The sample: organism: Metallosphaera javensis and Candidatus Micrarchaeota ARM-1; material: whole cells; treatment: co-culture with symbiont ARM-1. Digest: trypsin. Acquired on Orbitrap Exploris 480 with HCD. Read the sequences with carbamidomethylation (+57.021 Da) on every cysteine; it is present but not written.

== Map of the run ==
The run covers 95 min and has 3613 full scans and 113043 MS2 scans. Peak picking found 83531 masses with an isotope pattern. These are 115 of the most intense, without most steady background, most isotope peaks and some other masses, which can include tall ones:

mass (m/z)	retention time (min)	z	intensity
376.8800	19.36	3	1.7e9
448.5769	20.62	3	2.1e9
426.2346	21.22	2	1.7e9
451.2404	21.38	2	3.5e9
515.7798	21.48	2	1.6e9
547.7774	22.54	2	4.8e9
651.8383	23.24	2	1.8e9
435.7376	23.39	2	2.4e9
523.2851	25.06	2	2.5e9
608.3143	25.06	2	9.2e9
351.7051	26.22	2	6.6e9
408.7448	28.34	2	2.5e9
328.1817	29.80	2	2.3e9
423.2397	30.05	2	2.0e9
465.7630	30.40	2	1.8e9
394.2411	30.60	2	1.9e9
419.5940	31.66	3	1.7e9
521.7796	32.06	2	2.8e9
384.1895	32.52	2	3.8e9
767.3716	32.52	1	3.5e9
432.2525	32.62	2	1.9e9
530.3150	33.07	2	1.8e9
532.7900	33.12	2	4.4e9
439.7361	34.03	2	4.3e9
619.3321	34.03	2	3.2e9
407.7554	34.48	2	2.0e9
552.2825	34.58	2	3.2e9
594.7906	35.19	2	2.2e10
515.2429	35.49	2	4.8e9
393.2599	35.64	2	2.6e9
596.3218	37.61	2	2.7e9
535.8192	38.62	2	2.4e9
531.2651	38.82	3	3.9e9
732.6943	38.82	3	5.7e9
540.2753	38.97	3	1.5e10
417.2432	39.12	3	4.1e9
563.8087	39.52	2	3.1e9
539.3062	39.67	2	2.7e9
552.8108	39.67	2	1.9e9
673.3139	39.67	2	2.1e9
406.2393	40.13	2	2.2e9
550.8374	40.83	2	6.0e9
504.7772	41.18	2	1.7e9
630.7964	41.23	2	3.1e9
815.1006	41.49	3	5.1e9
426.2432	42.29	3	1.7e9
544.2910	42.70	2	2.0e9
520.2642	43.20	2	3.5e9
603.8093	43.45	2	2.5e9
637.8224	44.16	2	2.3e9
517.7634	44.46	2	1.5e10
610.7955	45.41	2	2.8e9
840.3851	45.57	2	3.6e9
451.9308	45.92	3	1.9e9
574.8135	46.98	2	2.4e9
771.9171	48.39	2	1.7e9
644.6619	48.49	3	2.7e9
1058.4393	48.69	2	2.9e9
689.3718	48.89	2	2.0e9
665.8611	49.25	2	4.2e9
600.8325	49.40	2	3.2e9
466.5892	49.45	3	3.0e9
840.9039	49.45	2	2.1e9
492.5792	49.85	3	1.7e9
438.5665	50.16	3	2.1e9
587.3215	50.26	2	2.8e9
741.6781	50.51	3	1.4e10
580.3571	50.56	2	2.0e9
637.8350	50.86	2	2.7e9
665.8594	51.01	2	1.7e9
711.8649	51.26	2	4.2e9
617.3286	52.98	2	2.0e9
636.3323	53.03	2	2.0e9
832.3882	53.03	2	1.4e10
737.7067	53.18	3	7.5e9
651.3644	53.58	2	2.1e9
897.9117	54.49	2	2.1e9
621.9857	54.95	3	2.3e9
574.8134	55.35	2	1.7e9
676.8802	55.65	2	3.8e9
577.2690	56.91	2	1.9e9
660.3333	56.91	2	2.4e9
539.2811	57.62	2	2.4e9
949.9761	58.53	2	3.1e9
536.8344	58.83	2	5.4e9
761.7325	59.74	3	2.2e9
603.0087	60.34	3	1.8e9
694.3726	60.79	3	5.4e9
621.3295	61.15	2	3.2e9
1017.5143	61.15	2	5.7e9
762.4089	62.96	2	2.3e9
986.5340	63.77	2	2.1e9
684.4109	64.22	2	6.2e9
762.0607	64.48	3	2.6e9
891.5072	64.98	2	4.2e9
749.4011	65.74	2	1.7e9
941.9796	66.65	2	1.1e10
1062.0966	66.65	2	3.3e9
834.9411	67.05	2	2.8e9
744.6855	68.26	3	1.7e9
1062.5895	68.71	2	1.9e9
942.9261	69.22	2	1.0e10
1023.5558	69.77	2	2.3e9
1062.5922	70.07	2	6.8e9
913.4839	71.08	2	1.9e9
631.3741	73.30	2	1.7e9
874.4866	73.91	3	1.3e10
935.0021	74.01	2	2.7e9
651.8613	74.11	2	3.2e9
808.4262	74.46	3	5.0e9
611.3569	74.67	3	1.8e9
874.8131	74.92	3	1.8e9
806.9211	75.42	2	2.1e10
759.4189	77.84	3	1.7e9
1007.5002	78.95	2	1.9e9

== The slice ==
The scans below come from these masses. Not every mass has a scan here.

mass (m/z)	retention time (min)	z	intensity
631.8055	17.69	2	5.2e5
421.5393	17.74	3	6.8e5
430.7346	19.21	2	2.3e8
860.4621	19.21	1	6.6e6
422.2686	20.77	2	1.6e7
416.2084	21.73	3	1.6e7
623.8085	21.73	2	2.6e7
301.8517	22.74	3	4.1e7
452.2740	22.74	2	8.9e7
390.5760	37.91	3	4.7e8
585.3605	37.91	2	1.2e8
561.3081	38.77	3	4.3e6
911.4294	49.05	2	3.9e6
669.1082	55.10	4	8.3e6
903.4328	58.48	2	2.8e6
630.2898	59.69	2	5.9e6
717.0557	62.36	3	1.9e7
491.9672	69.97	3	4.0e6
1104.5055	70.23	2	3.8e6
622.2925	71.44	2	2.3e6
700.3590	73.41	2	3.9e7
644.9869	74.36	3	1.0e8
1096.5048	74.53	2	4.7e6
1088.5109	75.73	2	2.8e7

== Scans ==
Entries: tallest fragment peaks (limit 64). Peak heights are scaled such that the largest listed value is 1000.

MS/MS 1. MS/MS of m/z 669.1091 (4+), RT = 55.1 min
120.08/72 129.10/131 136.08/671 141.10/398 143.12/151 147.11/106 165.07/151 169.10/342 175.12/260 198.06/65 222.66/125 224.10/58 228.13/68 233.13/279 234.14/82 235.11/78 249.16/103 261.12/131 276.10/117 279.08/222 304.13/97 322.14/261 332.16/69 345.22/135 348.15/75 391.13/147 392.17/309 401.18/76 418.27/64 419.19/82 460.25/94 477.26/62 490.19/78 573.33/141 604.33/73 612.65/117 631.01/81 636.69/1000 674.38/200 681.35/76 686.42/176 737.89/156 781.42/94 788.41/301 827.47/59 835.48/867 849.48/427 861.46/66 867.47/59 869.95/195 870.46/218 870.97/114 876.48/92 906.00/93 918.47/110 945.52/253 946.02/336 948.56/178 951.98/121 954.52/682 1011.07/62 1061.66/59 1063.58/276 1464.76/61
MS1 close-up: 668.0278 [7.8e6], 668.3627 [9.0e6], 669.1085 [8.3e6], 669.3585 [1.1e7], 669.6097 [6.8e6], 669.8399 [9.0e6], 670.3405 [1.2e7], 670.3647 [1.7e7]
Peptide: APYSAYLPASSLLGRPANVGEDLRR
ID confidence: good
Other candidates: -
Peak assignments:
* 136.08 = Imm-Y
* 141.10 = a2
* 169.10 = b2
* 175.12 = y1
* 222.66 = y3++
* 233.13 = int PY-CO
* 235.11 = int AY
* 261.12 = int PY
* 304.13 = int YSA-H2O
* 322.14 = int YSA
* 332.16 = b3
* 401.18 = b4-H2O
* 419.19 = b4
* 604.33 = y17+++
* 636.69 = y18+++
* 674.38 = y19+++
* 781.42 = y22+++
* 906.00 = y17++
* 945.52 = y18-H2O++
* 946.02 = y18-NH3++
* 954.52 = y18++
* 1011.07 = y19++

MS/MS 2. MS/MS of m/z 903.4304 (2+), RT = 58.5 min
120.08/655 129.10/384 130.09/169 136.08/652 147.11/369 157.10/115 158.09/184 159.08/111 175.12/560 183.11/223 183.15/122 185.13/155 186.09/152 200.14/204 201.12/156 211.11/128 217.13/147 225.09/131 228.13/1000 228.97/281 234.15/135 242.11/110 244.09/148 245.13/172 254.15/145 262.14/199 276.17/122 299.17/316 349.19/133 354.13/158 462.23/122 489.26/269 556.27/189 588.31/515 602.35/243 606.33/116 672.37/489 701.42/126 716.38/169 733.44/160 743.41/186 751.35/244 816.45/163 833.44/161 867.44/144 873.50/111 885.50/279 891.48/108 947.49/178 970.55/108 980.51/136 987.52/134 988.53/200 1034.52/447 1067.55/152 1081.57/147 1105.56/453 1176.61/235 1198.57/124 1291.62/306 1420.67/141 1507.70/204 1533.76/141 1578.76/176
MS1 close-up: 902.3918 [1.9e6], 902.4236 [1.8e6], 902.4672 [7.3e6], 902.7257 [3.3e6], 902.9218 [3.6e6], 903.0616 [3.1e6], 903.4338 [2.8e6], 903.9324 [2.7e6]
Peptide: LNASEDAASMDVLNLDK
ID confidence: firm
Other candidates: -
Peak assignments:
* 129.10 = y1-H2O
* 130.09 = y1-NH3
* 147.11 = y1
* 200.14 = a2
* 211.11 = b2-NH3
* 228.13 = b2
* 262.14 = y2
* 299.17 = b3
* 489.26 = y4
* 602.35 = y5
* 701.42 = y6
* 816.45 = y7
* 947.49 = y8
* 1034.52 = y9
* 1105.56 = y10
* 1176.61 = y11
* 1291.62 = y12
* 1420.67 = y13
* 1507.70 = y14
* 1578.76 = y15

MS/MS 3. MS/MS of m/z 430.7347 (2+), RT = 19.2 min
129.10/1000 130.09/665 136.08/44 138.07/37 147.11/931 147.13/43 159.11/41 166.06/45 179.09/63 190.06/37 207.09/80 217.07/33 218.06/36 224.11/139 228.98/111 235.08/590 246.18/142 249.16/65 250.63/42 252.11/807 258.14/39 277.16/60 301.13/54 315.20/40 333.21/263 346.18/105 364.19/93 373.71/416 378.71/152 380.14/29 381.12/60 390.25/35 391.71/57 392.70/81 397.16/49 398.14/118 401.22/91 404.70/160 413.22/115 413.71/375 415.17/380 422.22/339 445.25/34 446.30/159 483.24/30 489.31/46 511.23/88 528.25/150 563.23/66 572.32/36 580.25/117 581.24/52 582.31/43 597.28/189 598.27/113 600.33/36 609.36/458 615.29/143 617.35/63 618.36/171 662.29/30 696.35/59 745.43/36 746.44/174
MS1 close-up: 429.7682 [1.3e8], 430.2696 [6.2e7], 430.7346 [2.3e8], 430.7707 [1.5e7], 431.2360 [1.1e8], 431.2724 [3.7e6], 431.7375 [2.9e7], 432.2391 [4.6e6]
Peptide: NHYISVK
ID confidence: firm
Other candidates: -
Peak assignments:
* 129.10 = y1-H2O
* 130.09 = y1-NH3
* 136.08 = Imm-Y
* 147.11 = y1
* 224.11 = a2
* 235.08 = b2-NH3
* 246.18 = y2
* 249.16 = int YI-CO
* 252.11 = b2
* 277.16 = int YI
* 301.13 = int HY
* 315.20 = y3-H2O
* 333.21 = y3
* 346.18 = int YIS-H2O
* 364.19 = int YIS
* 373.71 = y6++
* 397.16 = b3-H2O
* 398.14 = b3-NH3
* 415.17 = b3
* 422.22 = precursor-NH3++
* 446.30 = y4
* 511.23 = b4-NH3
* 528.25 = b4
* 597.28 = b5-H2O
* 609.36 = y5
* 615.29 = b5
* 696.35 = b6-H2O

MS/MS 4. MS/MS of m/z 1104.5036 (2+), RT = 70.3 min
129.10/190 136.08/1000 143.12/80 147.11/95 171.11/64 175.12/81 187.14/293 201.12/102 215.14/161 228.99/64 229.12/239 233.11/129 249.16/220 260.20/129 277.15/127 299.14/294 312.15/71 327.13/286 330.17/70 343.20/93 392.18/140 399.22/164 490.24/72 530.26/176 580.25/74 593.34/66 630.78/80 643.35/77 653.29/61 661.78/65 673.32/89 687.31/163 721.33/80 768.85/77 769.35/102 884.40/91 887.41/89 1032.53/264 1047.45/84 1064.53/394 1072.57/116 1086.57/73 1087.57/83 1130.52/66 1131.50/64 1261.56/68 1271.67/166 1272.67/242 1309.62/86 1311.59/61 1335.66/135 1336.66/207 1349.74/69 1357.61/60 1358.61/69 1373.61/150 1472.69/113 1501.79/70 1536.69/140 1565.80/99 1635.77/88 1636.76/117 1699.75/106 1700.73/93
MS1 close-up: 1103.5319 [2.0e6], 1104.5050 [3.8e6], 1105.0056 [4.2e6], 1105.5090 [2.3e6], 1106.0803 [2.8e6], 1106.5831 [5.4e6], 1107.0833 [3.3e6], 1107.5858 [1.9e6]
Peptide: TLQM[Oxidation]YPHPM[Oxidation]EIYYYLDV
ID confidence: firm
Other candidates: -
Peak assignments:
* 136.08 = Imm-Y
* 187.14 = a2
* 215.14 = b2
* 233.11 = y2
* 343.20 = b3
* 392.18 = int YLD
* 490.24 = b4
* 630.78 = b10++
* 653.29 = b5
* 687.31 = b11++
* 721.33 = int PHPM[Oxidation]EI
* 768.85 = b12++
* 769.35 = y12-H2O++
* 887.41 = b7
* 1131.50 = b9
* 1309.62 = b11-CH4SO
* 1373.61 = b11
* 1472.69 = b12-CH4SO
* 1536.69 = b12
* 1699.75 = b13

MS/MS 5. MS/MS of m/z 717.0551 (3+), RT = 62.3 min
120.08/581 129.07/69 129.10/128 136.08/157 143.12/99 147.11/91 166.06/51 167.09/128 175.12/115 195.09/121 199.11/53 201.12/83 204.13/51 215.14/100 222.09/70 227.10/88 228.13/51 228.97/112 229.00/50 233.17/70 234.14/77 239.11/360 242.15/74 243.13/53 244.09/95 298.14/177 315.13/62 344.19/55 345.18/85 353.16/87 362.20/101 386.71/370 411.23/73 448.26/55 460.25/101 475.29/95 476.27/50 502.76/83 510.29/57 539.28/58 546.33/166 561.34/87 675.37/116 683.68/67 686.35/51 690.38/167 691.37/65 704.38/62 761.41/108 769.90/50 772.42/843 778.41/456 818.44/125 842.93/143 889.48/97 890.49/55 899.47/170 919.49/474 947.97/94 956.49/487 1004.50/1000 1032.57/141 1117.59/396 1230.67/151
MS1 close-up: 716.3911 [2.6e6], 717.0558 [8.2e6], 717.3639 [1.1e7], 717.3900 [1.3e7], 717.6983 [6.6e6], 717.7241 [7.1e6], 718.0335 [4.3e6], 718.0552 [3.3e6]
Peptide: unassigned

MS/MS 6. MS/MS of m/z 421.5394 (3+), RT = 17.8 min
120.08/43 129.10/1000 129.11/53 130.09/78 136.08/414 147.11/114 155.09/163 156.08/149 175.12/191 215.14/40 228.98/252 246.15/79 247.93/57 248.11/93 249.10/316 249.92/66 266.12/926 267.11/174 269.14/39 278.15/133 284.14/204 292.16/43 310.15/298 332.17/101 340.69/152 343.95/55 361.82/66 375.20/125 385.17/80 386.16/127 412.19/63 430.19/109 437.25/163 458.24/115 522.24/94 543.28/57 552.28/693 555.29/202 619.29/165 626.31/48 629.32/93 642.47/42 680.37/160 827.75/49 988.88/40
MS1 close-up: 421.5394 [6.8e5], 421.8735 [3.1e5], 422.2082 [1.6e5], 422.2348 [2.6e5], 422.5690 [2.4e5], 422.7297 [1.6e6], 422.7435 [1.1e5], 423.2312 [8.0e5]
Peptide: GDKEITPM[Oxidation]EAR
ID confidence: firm
Other candidates: -
Peak assignments:
* 129.11 = Imm-R
* 175.12 = y1
* 246.15 = y2
* 278.15 = y5-CH4SO++
* 310.15 = y5++
* 375.20 = y3
* 430.19 = b4
* 458.24 = y4-CH4SO
* 522.24 = y4
* 543.28 = b5
* 555.29 = y5-CH4SO
* 619.29 = y5
* 626.31 = b6-H2O

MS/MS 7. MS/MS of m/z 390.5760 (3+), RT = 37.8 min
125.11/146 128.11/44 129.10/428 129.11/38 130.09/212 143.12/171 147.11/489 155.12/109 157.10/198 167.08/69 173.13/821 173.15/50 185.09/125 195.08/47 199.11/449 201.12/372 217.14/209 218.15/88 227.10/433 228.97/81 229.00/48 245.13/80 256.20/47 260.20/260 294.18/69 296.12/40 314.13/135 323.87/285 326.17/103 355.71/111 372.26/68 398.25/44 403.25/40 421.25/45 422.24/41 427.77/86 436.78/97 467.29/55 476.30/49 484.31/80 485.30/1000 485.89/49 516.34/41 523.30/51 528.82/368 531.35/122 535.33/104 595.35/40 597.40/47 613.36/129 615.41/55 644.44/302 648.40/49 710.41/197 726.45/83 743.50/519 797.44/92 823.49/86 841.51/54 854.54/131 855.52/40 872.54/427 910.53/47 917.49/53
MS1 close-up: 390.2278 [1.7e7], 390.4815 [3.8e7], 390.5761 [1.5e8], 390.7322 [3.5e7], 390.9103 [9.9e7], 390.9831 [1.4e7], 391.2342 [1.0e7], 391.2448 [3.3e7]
Peptide: LSPEVLK[Methyl]ELK
ID confidence: tentative
Other candidates: LSPEVLKE[Methyl]LK, speculative
Peak assignments, assuming the first:
* 129.10 = y1-H2O
* 130.09 = y1-NH3
* 147.11 = y1
* 157.10 = int SP-CO
* 167.08 = int SP-H2O
* 173.13 = a2
* 185.09 = int SP
* 199.11 = int PE-CO
* 201.12 = b2
* 227.10 = int PE
* 256.20 = int LK[Methyl]
* 260.20 = y2
* 296.12 = int SPE-H2O
* 314.13 = int SPE
* 323.87 = y8+++
* 326.17 = int PEV
* 372.26 = y6++
* 427.77 = y7-H2O++
* 436.78 = y7++
* 476.30 = y8-H2O++
* 484.31 = int EVLK[Methyl]
* 485.30 = y8++
* 528.82 = y9++
* 531.35 = y4
* 644.44 = y5
* 710.41 = int PEVLK[Methyl]E
* 743.50 = y6
* 854.54 = y7-H2O
* 855.52 = y7-NH3
* 872.54 = y7
* 910.53 = b8

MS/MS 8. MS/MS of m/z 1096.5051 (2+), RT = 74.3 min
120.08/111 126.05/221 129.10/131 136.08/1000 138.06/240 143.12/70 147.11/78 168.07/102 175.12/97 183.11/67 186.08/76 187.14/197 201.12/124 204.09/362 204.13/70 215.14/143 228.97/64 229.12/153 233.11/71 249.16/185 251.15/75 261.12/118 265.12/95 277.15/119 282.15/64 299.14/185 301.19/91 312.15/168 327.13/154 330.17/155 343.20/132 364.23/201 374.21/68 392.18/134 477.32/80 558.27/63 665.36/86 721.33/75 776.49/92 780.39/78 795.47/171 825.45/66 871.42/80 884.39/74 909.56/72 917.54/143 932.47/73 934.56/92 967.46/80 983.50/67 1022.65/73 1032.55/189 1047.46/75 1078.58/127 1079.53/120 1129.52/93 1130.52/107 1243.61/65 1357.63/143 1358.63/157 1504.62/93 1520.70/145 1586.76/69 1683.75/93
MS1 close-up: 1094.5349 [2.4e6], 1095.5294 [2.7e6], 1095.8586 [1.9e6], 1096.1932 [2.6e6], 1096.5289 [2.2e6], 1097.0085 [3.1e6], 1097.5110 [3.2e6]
Relative to scan 4, this peptide measures about 16.00 Da lighter. Recurring here: that scan's b2, b3 and y2. Shifted by that mass: scan 4's b7 to 871.42, b11 to 1357.63, b12 to 1520.70, b13 to 1683.75.
Peptide: TLQMYPHPM[Oxidation]EIYYYLDV
ID confidence: good
Other candidates: -
Peak assignments:
* 136.08 = Imm-Y
* 187.14 = a2
* 215.14 = b2
* 233.11 = y2
* 343.20 = b3
* 392.18 = int YLD
* 721.33 = int PHPM[Oxidation]EI
* 871.42 = b7
* 1357.63 = b11
* 1358.63 = b11 iso1
* 1520.70 = b12
* 1683.75 = b13

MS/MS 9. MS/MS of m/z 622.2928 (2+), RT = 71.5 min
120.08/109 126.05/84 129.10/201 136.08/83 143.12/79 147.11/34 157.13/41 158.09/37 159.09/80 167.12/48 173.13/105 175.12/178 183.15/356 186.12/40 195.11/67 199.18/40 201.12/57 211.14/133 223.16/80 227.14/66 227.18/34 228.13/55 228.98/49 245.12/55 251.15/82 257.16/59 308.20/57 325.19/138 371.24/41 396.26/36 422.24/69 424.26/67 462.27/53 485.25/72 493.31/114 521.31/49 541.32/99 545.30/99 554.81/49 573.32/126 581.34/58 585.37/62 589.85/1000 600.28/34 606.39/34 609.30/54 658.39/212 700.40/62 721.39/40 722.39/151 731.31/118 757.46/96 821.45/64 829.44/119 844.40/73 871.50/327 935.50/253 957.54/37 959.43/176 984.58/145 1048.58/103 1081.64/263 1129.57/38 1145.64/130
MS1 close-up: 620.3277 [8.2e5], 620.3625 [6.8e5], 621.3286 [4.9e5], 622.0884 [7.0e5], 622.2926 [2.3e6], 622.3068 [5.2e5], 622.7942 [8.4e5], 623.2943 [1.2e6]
Peptide: GGGIDIMDYFR
ID confidence: good
Other candidates: -
Peak assignments:
* 120.08 = Imm-F
* 136.08 = Imm-Y
* 158.09 = y1-NH3
* 175.12 = y1
* 485.25 = y3
* 600.28 = y4
* 731.31 = y5
* 844.40 = y6
* 959.43 = y7

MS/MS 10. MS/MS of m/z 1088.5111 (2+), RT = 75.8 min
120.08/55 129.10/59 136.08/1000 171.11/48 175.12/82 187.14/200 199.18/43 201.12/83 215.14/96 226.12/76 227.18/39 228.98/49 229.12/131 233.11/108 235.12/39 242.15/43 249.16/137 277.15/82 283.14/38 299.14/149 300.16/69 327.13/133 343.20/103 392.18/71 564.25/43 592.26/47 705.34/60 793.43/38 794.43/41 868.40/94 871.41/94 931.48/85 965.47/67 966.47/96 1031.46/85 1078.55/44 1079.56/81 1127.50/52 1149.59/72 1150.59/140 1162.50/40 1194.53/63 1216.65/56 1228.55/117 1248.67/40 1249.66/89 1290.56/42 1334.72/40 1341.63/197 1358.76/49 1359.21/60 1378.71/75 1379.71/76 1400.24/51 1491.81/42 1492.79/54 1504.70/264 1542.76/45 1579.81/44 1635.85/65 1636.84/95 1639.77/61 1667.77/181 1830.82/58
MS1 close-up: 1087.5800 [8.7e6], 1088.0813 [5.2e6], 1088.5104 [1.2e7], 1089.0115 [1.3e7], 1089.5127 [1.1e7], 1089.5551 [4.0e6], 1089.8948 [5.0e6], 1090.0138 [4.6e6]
Against scan 8, the neutral mass is about 15.99 Da lighter. The peaks in common include scan 8's b2, b3, b7 and y2. Moved by the same mass: that scan's b11 to 1341.63, b12 to 1504.70, b13 to 1667.77.
Peptide: TLQMYPHPMEIYYYLDV
ID confidence: firm
Other candidates: -
Peak assignments:
* 136.08 = Imm-Y
* 187.14 = a2
* 201.12 = int LD-CO
* 215.14 = b2
* 229.12 = int LD
* 233.11 = y2
* 235.12 = int PH
* 242.15 = int LQ
* 249.16 = int IY-CO
* 277.15 = int IY
* 299.14 = int YY-CO
* 327.13 = int YY
* 343.20 = b3
* 392.18 = int YLD
* 592.26 = int PHPME
* 705.34 = int PHPMEI
* 871.41 = b7
* 1228.55 = b10
* 1341.63 = b11
* 1504.70 = b12
* 1639.77 = a13
* 1667.77 = b13
* 1830.82 = b14

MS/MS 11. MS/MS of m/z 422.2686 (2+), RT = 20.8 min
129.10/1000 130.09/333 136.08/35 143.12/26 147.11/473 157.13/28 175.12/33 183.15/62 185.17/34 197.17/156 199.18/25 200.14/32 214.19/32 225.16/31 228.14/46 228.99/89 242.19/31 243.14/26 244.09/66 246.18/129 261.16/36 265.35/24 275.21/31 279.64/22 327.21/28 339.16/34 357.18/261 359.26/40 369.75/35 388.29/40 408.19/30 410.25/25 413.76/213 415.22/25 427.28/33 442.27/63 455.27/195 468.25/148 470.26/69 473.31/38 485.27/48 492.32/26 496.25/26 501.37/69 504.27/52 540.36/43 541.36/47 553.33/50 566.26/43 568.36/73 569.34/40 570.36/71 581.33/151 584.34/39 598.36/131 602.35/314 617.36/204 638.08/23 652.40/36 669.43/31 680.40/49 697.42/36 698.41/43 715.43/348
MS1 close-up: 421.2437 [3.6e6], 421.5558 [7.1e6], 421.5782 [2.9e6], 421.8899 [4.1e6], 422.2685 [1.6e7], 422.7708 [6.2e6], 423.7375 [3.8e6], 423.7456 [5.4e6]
Peptide: KIENLVK
ID confidence: firm
Other candidates: -
Peak assignments:
* 129.10 = y1-H2O
* 130.09 = y1-NH3
* 147.11 = y1
* 200.14 = int NL-CO
* 214.19 = a2
* 225.16 = b2-NH3
* 228.14 = int NL
* 242.19 = b2
* 243.14 = b4++
* 244.09 = int EN
* 246.18 = y2
* 339.16 = int IEN-H2O
* 357.18 = int IEN
* 359.26 = y3
* 413.76 = precursor-NH3++
* 468.25 = b4-NH3
* 470.26 = int IENL
* 473.31 = y4
* 485.27 = b4
* 570.36 = a5
* 581.33 = b5-NH3
* 584.34 = y5-H2O
* 598.36 = b5
* 602.35 = y5
* 669.43 = a6
* 680.40 = b6-NH3
* 697.42 = b6
* 698.41 = y6-NH3
* 715.43 = y6

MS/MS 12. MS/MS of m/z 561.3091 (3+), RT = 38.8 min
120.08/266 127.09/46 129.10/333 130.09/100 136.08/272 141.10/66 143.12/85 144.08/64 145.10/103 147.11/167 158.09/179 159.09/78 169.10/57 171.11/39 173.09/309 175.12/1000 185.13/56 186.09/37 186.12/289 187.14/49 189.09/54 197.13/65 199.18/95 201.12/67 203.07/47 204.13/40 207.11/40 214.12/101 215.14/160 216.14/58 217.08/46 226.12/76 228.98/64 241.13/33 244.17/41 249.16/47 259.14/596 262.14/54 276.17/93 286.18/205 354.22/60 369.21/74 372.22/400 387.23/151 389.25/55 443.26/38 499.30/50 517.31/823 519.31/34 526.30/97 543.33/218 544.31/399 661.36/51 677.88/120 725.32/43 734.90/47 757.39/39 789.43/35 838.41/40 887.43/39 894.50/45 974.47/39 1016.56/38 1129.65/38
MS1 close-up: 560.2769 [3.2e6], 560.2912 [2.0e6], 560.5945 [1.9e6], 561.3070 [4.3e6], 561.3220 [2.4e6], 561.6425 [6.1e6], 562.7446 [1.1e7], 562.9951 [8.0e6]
Peptide: NVNPQLAEK[Methyl]AVELDK
ID confidence: speculative
Other candidates: NVNPQLAE[Methyl]KAVELDK, speculative; NVNPQLAEKAVE[Methyl]LDK, speculative
Peak assignments, assuming the first:
* 129.10 = y1-H2O
* 130.09 = y1-NH3
* 147.11 = y1
* 186.12 = a2
* 214.12 = b2
* 262.14 = y2
* 677.88 = y12++
* 734.90 = y13++
* 1016.56 = y9
* 1129.65 = y10

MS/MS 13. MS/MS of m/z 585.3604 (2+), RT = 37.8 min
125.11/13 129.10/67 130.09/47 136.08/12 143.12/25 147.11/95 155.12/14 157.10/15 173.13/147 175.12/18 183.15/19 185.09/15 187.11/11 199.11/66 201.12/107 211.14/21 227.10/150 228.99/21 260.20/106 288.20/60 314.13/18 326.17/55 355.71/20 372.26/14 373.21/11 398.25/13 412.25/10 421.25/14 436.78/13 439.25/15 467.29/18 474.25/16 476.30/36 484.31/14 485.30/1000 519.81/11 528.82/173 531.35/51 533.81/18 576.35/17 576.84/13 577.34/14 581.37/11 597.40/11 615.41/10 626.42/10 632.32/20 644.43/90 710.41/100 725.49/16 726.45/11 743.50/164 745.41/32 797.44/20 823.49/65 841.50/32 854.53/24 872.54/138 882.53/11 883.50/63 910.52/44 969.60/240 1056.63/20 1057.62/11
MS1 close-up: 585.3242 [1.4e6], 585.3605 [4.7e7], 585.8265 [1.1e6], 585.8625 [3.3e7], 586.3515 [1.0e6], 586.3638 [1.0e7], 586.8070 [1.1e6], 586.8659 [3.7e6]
Peptide: LSPEVLK[Methyl]ELK
ID confidence: fair
Other candidates: LSPEVLKE[Methyl]LK, speculative
Peak assignments, assuming the first:
* 129.10 = y1-H2O
* 130.09 = y1-NH3
* 147.11 = y1
* 157.10 = int SP-CO
* 173.13 = a2
* 185.09 = int SP
* 199.11 = int PE-CO
* 201.12 = b2
* 227.10 = int PE
* 260.20 = y2
* 314.13 = int SPE
* 326.17 = int PEV
* 372.26 = y6++
* 436.78 = y7++
* 439.25 = int PEVL
* 476.30 = y8-H2O++
* 484.31 = int EVLK[Methyl]
* 485.30 = y8++
* 519.81 = y9-H2O++
* 528.82 = y9++
* 531.35 = y4
* 576.35 = precursor-H2O++
* 576.84 = precursor-NH3++
* 626.42 = y5-H2O
* 644.43 = y5
* 710.41 = int PEVLK[Methyl]E
* 725.49 = y6-H2O
* 743.50 = y6
* 854.53 = y7-H2O
* 872.54 = y7
* 882.53 = a8
* 910.52 = b8
* 969.60 = y8
* 1056.63 = y9

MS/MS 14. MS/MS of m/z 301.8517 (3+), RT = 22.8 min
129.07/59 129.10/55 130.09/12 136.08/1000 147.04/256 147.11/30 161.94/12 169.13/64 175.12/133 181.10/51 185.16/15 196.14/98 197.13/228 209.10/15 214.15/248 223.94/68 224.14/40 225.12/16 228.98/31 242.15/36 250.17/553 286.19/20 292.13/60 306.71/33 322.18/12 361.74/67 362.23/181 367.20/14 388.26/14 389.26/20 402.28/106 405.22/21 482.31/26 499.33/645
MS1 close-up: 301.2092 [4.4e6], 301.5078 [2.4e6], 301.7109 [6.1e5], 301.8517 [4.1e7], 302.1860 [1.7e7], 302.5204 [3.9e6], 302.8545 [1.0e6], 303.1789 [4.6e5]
Peptide: YQIPVKR
ID confidence: firm
Other candidates: -
Peak assignments:
* 136.08 = Imm-Y
* 169.13 = int PV-CO
* 175.12 = y1
* 197.13 = int PV
* 214.15 = int QI-CO
* 242.15 = int QI
* 250.17 = y4++
* 286.19 = y2-NH3
* 292.13 = b2
* 306.71 = y5++
* 362.23 = y6-NH3++
* 402.28 = y3
* 405.22 = b3
* 482.31 = y4-NH3
* 499.33 = y4

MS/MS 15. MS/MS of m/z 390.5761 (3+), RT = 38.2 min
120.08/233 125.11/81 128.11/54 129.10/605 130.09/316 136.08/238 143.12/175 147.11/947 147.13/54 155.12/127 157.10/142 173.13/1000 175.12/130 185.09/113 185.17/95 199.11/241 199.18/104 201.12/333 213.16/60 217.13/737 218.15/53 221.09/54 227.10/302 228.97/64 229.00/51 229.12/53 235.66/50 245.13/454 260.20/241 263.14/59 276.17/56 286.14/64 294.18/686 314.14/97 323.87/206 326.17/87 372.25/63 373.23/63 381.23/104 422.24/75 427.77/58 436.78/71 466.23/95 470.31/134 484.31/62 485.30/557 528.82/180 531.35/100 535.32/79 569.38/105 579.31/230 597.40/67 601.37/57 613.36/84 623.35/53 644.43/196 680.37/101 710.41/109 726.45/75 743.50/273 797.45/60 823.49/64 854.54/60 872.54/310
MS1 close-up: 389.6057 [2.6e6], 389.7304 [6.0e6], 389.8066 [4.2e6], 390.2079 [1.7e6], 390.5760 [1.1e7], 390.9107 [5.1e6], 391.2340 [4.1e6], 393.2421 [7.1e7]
Peptide: LSPEVLK[Methyl]ELK
ID confidence: fair
Other candidates: LSPEVLKE[Methyl]LK, speculative
Peak assignments, assuming the first:
* 129.10 = y1-H2O
* 130.09 = y1-NH3
* 147.11 = y1
* 173.13 = a2
* 201.12 = b2
* 260.20 = y2
* 314.14 = int SPE
* 323.87 = y8+++
* 326.17 = int PEV
* 372.25 = y6++
* 427.77 = y7-H2O++
* 436.78 = y7++
* 484.31 = int EVLK[Methyl]
* 485.30 = y8++
* 528.82 = y9++
* 531.35 = y4
* 644.43 = y5
* 710.41 = int PEVLK[Methyl]E
* 743.50 = y6
* 854.54 = y7-H2O
* 872.54 = y7

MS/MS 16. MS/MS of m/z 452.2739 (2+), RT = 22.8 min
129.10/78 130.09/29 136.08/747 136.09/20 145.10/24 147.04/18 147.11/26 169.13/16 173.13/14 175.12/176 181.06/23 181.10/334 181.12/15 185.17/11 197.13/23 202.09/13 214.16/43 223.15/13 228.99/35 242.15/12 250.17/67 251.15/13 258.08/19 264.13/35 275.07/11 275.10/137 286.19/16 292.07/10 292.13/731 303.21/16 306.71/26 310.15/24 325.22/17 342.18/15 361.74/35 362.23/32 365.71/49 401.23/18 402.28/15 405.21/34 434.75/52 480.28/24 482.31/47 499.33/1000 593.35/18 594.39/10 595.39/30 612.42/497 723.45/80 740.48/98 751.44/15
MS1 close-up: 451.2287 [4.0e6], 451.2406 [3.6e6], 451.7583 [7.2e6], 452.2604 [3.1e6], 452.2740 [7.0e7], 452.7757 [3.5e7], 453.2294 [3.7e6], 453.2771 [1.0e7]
Same neutral mass as scan 14, at another charge and at about the same time. Recurring here: that scan's b2, b3, y1, y3, y4, y4++ and y5++.
Peptide: YQIPVKR
ID confidence: firm
Other candidates: -
Peak assignments:
* 136.08 = Imm-Y
* 169.13 = int PV-CO
* 175.12 = y1
* 197.13 = int PV
* 214.16 = int QI-CO
* 242.15 = int QI
* 250.17 = y4++
* 264.13 = a2
* 275.10 = b2-NH3
* 286.19 = y2-NH3
* 292.13 = b2
* 303.21 = y2
* 306.71 = y5++
* 325.22 = int PVK
* 362.23 = y6-NH3++
* 402.28 = y3
* 405.21 = b3
* 482.31 = y4-NH3
* 499.33 = y4
* 595.39 = y5-NH3
* 612.42 = y5
* 723.45 = y6-NH3
* 740.48 = y6

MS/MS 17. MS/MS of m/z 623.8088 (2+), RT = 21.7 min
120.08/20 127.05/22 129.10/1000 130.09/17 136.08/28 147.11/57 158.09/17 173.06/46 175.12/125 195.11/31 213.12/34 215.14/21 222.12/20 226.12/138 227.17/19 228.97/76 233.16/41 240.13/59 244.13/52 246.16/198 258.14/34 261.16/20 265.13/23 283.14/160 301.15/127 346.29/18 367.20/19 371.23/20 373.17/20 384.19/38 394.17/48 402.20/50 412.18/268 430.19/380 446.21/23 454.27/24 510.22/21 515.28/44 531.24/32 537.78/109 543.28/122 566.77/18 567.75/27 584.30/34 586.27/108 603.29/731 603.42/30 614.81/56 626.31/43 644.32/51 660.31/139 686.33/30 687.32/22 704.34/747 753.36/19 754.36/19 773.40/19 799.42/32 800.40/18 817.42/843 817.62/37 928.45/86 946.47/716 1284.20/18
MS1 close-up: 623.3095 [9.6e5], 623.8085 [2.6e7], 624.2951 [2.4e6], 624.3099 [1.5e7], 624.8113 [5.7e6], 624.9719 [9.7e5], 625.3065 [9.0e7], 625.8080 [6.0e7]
Against scan 6, the neutral mass is about 15.99 Da lighter. Shared peaks include scan 6's b4, b5, y1 and y2. Moved by the same mass: scan 6's y5 to 603.29.
Peptide: GDKEITPMEAR
ID confidence: firm
Other candidates: -
Peak assignments:
* 158.09 = y1-NH3
* 173.06 = b2
* 175.12 = y1
* 240.13 = int KE-H2O
* 244.13 = int DK
* 246.16 = y2
* 258.14 = int KE
* 283.14 = b3-H2O
* 301.15 = b3
* 371.23 = int KEI
* 373.17 = int DKE
* 402.20 = a4
* 412.18 = b4-H2O
* 430.19 = b4
* 515.28 = a5
* 537.78 = y9++
* 543.28 = b5
* 586.27 = y5-NH3
* 603.29 = y5
* 626.31 = b6-H2O
* 644.32 = b6
* 686.33 = y6-H2O
* 687.32 = y6-NH3
* 704.34 = y6
* 800.40 = y7-NH3
* 817.42 = y7
* 928.45 = y8-H2O
* 946.47 = y8

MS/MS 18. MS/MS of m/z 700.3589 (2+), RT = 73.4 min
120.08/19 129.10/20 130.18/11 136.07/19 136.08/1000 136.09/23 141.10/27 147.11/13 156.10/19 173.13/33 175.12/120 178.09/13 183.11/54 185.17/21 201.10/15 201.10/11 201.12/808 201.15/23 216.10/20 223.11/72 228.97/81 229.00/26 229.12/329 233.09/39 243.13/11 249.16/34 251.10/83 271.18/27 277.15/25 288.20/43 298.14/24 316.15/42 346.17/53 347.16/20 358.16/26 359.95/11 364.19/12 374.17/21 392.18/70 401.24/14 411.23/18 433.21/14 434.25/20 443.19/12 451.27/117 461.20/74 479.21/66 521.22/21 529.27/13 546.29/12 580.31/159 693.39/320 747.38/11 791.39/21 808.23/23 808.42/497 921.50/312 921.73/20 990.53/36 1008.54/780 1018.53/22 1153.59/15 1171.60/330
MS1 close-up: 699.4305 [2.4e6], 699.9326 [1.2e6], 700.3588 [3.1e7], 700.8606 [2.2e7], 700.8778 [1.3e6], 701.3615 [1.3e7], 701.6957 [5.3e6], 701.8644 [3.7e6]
Peptide: DLYSLDIEYLR
ID confidence: firm
Other candidates: -
Peak assignments:
* 136.08 = Imm-Y
* 175.12 = y1
* 201.12 = a2
* 223.11 = int YS-CO
* 229.12 = b2
* 233.09 = int YS-H2O
* 243.13 = int IE
* 249.16 = int LY-CO
* 251.10 = int YS
* 271.18 = y2-NH3
* 277.15 = int LY
* 288.20 = y2
* 298.14 = int SLD-H2O
* 316.15 = int SLD
* 358.16 = int DIE
* 364.19 = a3
* 374.17 = b3-H2O
* 392.18 = b3
* 451.27 = y3
* 461.20 = b4-H2O
* 479.21 = b4
* 580.31 = y4
* 693.39 = y5
* 791.39 = y6-NH3
* 808.42 = y6
* 921.50 = y7
* 990.53 = y8-H2O
* 1008.54 = y8
* 1153.59 = y9-H2O
* 1171.60 = y9

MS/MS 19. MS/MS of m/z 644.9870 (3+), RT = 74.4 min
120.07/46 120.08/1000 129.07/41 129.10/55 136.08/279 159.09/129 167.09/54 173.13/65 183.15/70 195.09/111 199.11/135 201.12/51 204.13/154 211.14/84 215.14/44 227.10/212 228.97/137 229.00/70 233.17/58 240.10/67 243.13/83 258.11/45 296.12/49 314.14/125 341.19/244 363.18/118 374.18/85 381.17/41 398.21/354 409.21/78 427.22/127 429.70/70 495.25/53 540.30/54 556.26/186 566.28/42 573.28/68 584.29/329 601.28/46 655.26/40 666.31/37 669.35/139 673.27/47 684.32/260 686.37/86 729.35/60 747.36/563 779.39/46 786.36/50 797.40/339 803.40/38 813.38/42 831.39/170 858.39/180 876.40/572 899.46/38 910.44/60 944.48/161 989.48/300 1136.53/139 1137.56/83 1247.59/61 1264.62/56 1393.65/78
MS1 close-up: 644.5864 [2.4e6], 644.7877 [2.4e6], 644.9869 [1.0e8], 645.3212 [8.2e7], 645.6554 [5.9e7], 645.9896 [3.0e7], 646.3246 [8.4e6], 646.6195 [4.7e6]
Peptide: IPESLEQFLEYWGHGK
ID confidence: firm
Other candidates: -
Peak assignments:
* 120.08 = Imm-F
* 129.10 = y1-H2O
* 136.08 = Imm-Y
* 159.09 = Imm-W
* 167.09 = int GH-CO
* 173.13 = int SL-CO
* 183.15 = a2
* 195.09 = int GH
* 199.11 = int PE-CO
* 201.12 = int SL
* 204.13 = y2
* 211.14 = b2
* 215.14 = int LE-CO
* 227.10 = int PE
* 240.10 = int EQ-H2O
* 243.13 = int LE
* 258.11 = int EQ
* 296.12 = int PES-H2O
* 314.14 = int PES
* 341.19 = y3
* 374.18 = y6++
* 381.17 = int WGH
* 398.21 = y4
* 409.21 = b4-H2O
* 427.22 = b4
* 429.70 = y7-H2O++
* 495.25 = y8++
* 540.30 = b5
* 556.26 = int PESLE
* 584.29 = y5
* 669.35 = b6
* 684.32 = int PESLEQ
* 747.36 = y6
* 779.39 = b7-H2O
* 797.40 = b7
* 858.39 = y7-H2O
* 876.40 = y7
* 910.44 = y15++
* 944.48 = b8
* 989.48 = y8
* 1136.53 = y9
* 1247.59 = y10-NH3
* 1264.62 = y10
* 1393.65 = y11

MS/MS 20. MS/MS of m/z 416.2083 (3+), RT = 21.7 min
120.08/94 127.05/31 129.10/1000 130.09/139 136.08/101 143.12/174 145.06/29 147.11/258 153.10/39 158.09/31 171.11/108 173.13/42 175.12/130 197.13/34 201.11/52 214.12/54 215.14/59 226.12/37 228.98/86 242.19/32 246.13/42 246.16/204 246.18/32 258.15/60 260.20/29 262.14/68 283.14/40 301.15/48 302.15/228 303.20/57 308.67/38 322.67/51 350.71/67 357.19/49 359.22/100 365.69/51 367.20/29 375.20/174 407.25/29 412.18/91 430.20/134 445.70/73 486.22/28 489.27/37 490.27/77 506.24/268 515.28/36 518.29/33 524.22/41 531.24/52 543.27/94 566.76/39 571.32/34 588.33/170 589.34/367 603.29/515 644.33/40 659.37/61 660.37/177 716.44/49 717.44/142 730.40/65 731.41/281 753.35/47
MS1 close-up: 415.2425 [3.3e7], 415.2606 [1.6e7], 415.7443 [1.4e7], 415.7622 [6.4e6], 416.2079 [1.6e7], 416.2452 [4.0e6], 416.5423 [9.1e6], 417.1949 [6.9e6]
Same neutral mass as scan 17, in a different charge state and at about the same time. Shared peaks include that scan's b3, b4, b5, b6, y1, y2 and y5.
Peptide: GDKEITPMEAR
ID confidence: firm
Other candidates: -
Peak assignments:
* 145.06 = a2
* 158.09 = y1-NH3
* 175.12 = y1
* 246.16 = y2
* 283.14 = b3-H2O
* 301.15 = b3
* 302.15 = y5++
* 322.67 = b6++
* 357.19 = y3-H2O
* 375.20 = y3
* 412.18 = b4-H2O
* 430.20 = b4
* 506.24 = y4
* 515.28 = a5
* 543.27 = b5
* 603.29 = y5
* 644.33 = b6

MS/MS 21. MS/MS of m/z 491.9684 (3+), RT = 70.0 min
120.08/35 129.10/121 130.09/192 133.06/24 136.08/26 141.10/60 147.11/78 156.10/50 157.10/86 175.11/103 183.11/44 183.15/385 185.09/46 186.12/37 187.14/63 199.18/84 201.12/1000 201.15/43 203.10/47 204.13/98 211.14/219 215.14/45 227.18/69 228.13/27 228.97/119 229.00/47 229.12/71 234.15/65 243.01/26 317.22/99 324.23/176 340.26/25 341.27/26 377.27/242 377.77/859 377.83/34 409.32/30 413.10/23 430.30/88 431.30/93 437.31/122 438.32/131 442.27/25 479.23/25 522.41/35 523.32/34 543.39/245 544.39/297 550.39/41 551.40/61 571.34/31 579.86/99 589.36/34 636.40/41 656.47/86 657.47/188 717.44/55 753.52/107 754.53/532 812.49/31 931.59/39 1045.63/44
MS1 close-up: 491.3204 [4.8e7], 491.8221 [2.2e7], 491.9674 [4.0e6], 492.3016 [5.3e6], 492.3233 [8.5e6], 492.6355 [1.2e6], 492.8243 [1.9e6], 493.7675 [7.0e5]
Peptide: TTILNTIKEILSK
ID confidence: good
Other candidates: -
Peak assignments:
* 129.10 = y1-H2O
* 130.09 = y1-NH3
* 147.11 = y1
* 175.11 = a2
* 185.09 = b2-H2O
* 203.10 = b2
* 234.15 = y2
* 523.32 = y9++
* 571.34 = y5-H2O
* 579.86 = y10++
* 589.36 = y5
* 636.40 = y11++
* 717.44 = y6
* 931.59 = y8
* 1045.63 = y9

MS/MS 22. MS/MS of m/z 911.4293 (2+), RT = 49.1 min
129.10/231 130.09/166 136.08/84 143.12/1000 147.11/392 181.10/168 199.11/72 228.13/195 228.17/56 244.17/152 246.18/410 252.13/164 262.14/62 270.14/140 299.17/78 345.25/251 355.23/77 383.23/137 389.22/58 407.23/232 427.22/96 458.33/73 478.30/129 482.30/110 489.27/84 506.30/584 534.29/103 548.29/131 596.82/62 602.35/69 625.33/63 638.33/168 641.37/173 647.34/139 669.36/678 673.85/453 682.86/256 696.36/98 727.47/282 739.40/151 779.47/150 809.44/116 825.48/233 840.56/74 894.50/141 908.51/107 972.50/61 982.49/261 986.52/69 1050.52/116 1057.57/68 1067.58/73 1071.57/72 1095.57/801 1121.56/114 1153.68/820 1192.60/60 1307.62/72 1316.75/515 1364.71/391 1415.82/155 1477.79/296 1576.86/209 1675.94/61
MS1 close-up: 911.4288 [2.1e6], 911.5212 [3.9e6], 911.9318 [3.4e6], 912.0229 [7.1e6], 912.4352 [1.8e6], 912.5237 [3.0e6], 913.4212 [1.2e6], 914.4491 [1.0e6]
Against scan 2, this peptide measures about 16.00 Da heavier. The peaks in common include that scan's b2, b3, y1, y2, y4 and y5. Moved by the same mass: scan 2's y9 to 1050.52, y10 to 1121.56, y11 to 1192.60, y12 to 1307.62.
Peptide: LNASEDAASM[Oxidation]DVLNLDK
ID confidence: good
Other candidates: -
Peak assignments:
* 129.10 = y1-H2O
* 130.09 = y1-NH3
* 147.11 = y1
* 228.13 = b2
* 262.14 = y2
* 299.17 = b3
* 489.27 = y4
* 602.35 = y5
* 986.52 = y9-CH4SO
* 1050.52 = y9
* 1121.56 = y10
* 1192.60 = y11
* 1307.62 = y12

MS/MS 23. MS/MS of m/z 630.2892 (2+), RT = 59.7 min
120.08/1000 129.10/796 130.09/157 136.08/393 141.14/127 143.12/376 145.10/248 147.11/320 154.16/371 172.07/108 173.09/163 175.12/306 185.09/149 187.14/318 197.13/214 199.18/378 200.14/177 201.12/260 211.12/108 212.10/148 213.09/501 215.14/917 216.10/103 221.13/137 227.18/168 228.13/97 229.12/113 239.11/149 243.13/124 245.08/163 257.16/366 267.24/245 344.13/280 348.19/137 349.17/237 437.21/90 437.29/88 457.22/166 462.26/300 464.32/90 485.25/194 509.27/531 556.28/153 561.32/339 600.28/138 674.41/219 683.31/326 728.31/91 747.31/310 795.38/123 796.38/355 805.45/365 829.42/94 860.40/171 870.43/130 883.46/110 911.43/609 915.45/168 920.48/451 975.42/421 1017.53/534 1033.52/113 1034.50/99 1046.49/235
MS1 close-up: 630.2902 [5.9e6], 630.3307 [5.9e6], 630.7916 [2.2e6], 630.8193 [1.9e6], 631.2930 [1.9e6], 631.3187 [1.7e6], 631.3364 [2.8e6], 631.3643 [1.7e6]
Relative to scan 9, this peptide measures about 15.99 Da heavier. Recurring here: scan 9's y1, y3 and y4. Moved by the same mass: that scan's y5 to 747.31, y6 to 860.40, y7 to 975.42.
Peptide: GGGIDIM[Oxidation]DYFR
ID confidence: firm
Other candidates: -
Peak assignments:
* 120.08 = Imm-F
* 136.08 = Imm-Y
* 172.07 = b3
* 175.12 = y1
* 485.25 = y3
* 600.28 = y4
* 683.31 = y5-CH4SO
* 747.31 = y5
* 860.40 = y6
* 911.43 = y7-CH4SO
* 975.42 = y7

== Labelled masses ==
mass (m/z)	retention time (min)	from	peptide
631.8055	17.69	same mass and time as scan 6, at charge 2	GDKEITPM[Oxidation]EAR
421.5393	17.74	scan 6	GDKEITPM[Oxidation]EAR
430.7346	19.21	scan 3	NHYISVK
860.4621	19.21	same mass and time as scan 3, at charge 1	NHYISVK
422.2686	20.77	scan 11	KIENLVK
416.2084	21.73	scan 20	GDKEITPMEAR
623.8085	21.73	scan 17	GDKEITPMEAR
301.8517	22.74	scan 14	YQIPVKR
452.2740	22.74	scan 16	YQIPVKR
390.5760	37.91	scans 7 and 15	LSPEVLK[Methyl]ELK (site uncertain)
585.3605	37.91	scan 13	LSPEVLK[Methyl]ELK (site uncertain)
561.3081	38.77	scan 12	NVNPQLAEK[Methyl]AVELDK (only a guess)
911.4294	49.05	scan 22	LNASEDAASM[Oxidation]DVLNLDK
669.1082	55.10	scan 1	APYSAYLPASSLLGRPANVGEDLRR
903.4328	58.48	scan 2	LNASEDAASMDVLNLDK
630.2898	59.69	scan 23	GGGIDIM[Oxidation]DYFR
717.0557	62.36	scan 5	unlabelled
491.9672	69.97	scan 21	TTILNTIKEILSK
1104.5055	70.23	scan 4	TLQM[Oxidation]YPHPM[Oxidation]EIYYYLDV
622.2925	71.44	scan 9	GGGIDIMDYFR
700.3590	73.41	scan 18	DLYSLDIEYLR
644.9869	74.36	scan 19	IPESLEQFLEYWGHGK
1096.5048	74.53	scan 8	TLQMYPHPM[Oxidation]EIYYYLDV
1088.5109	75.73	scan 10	TLQMYPHPMEIYYYLDV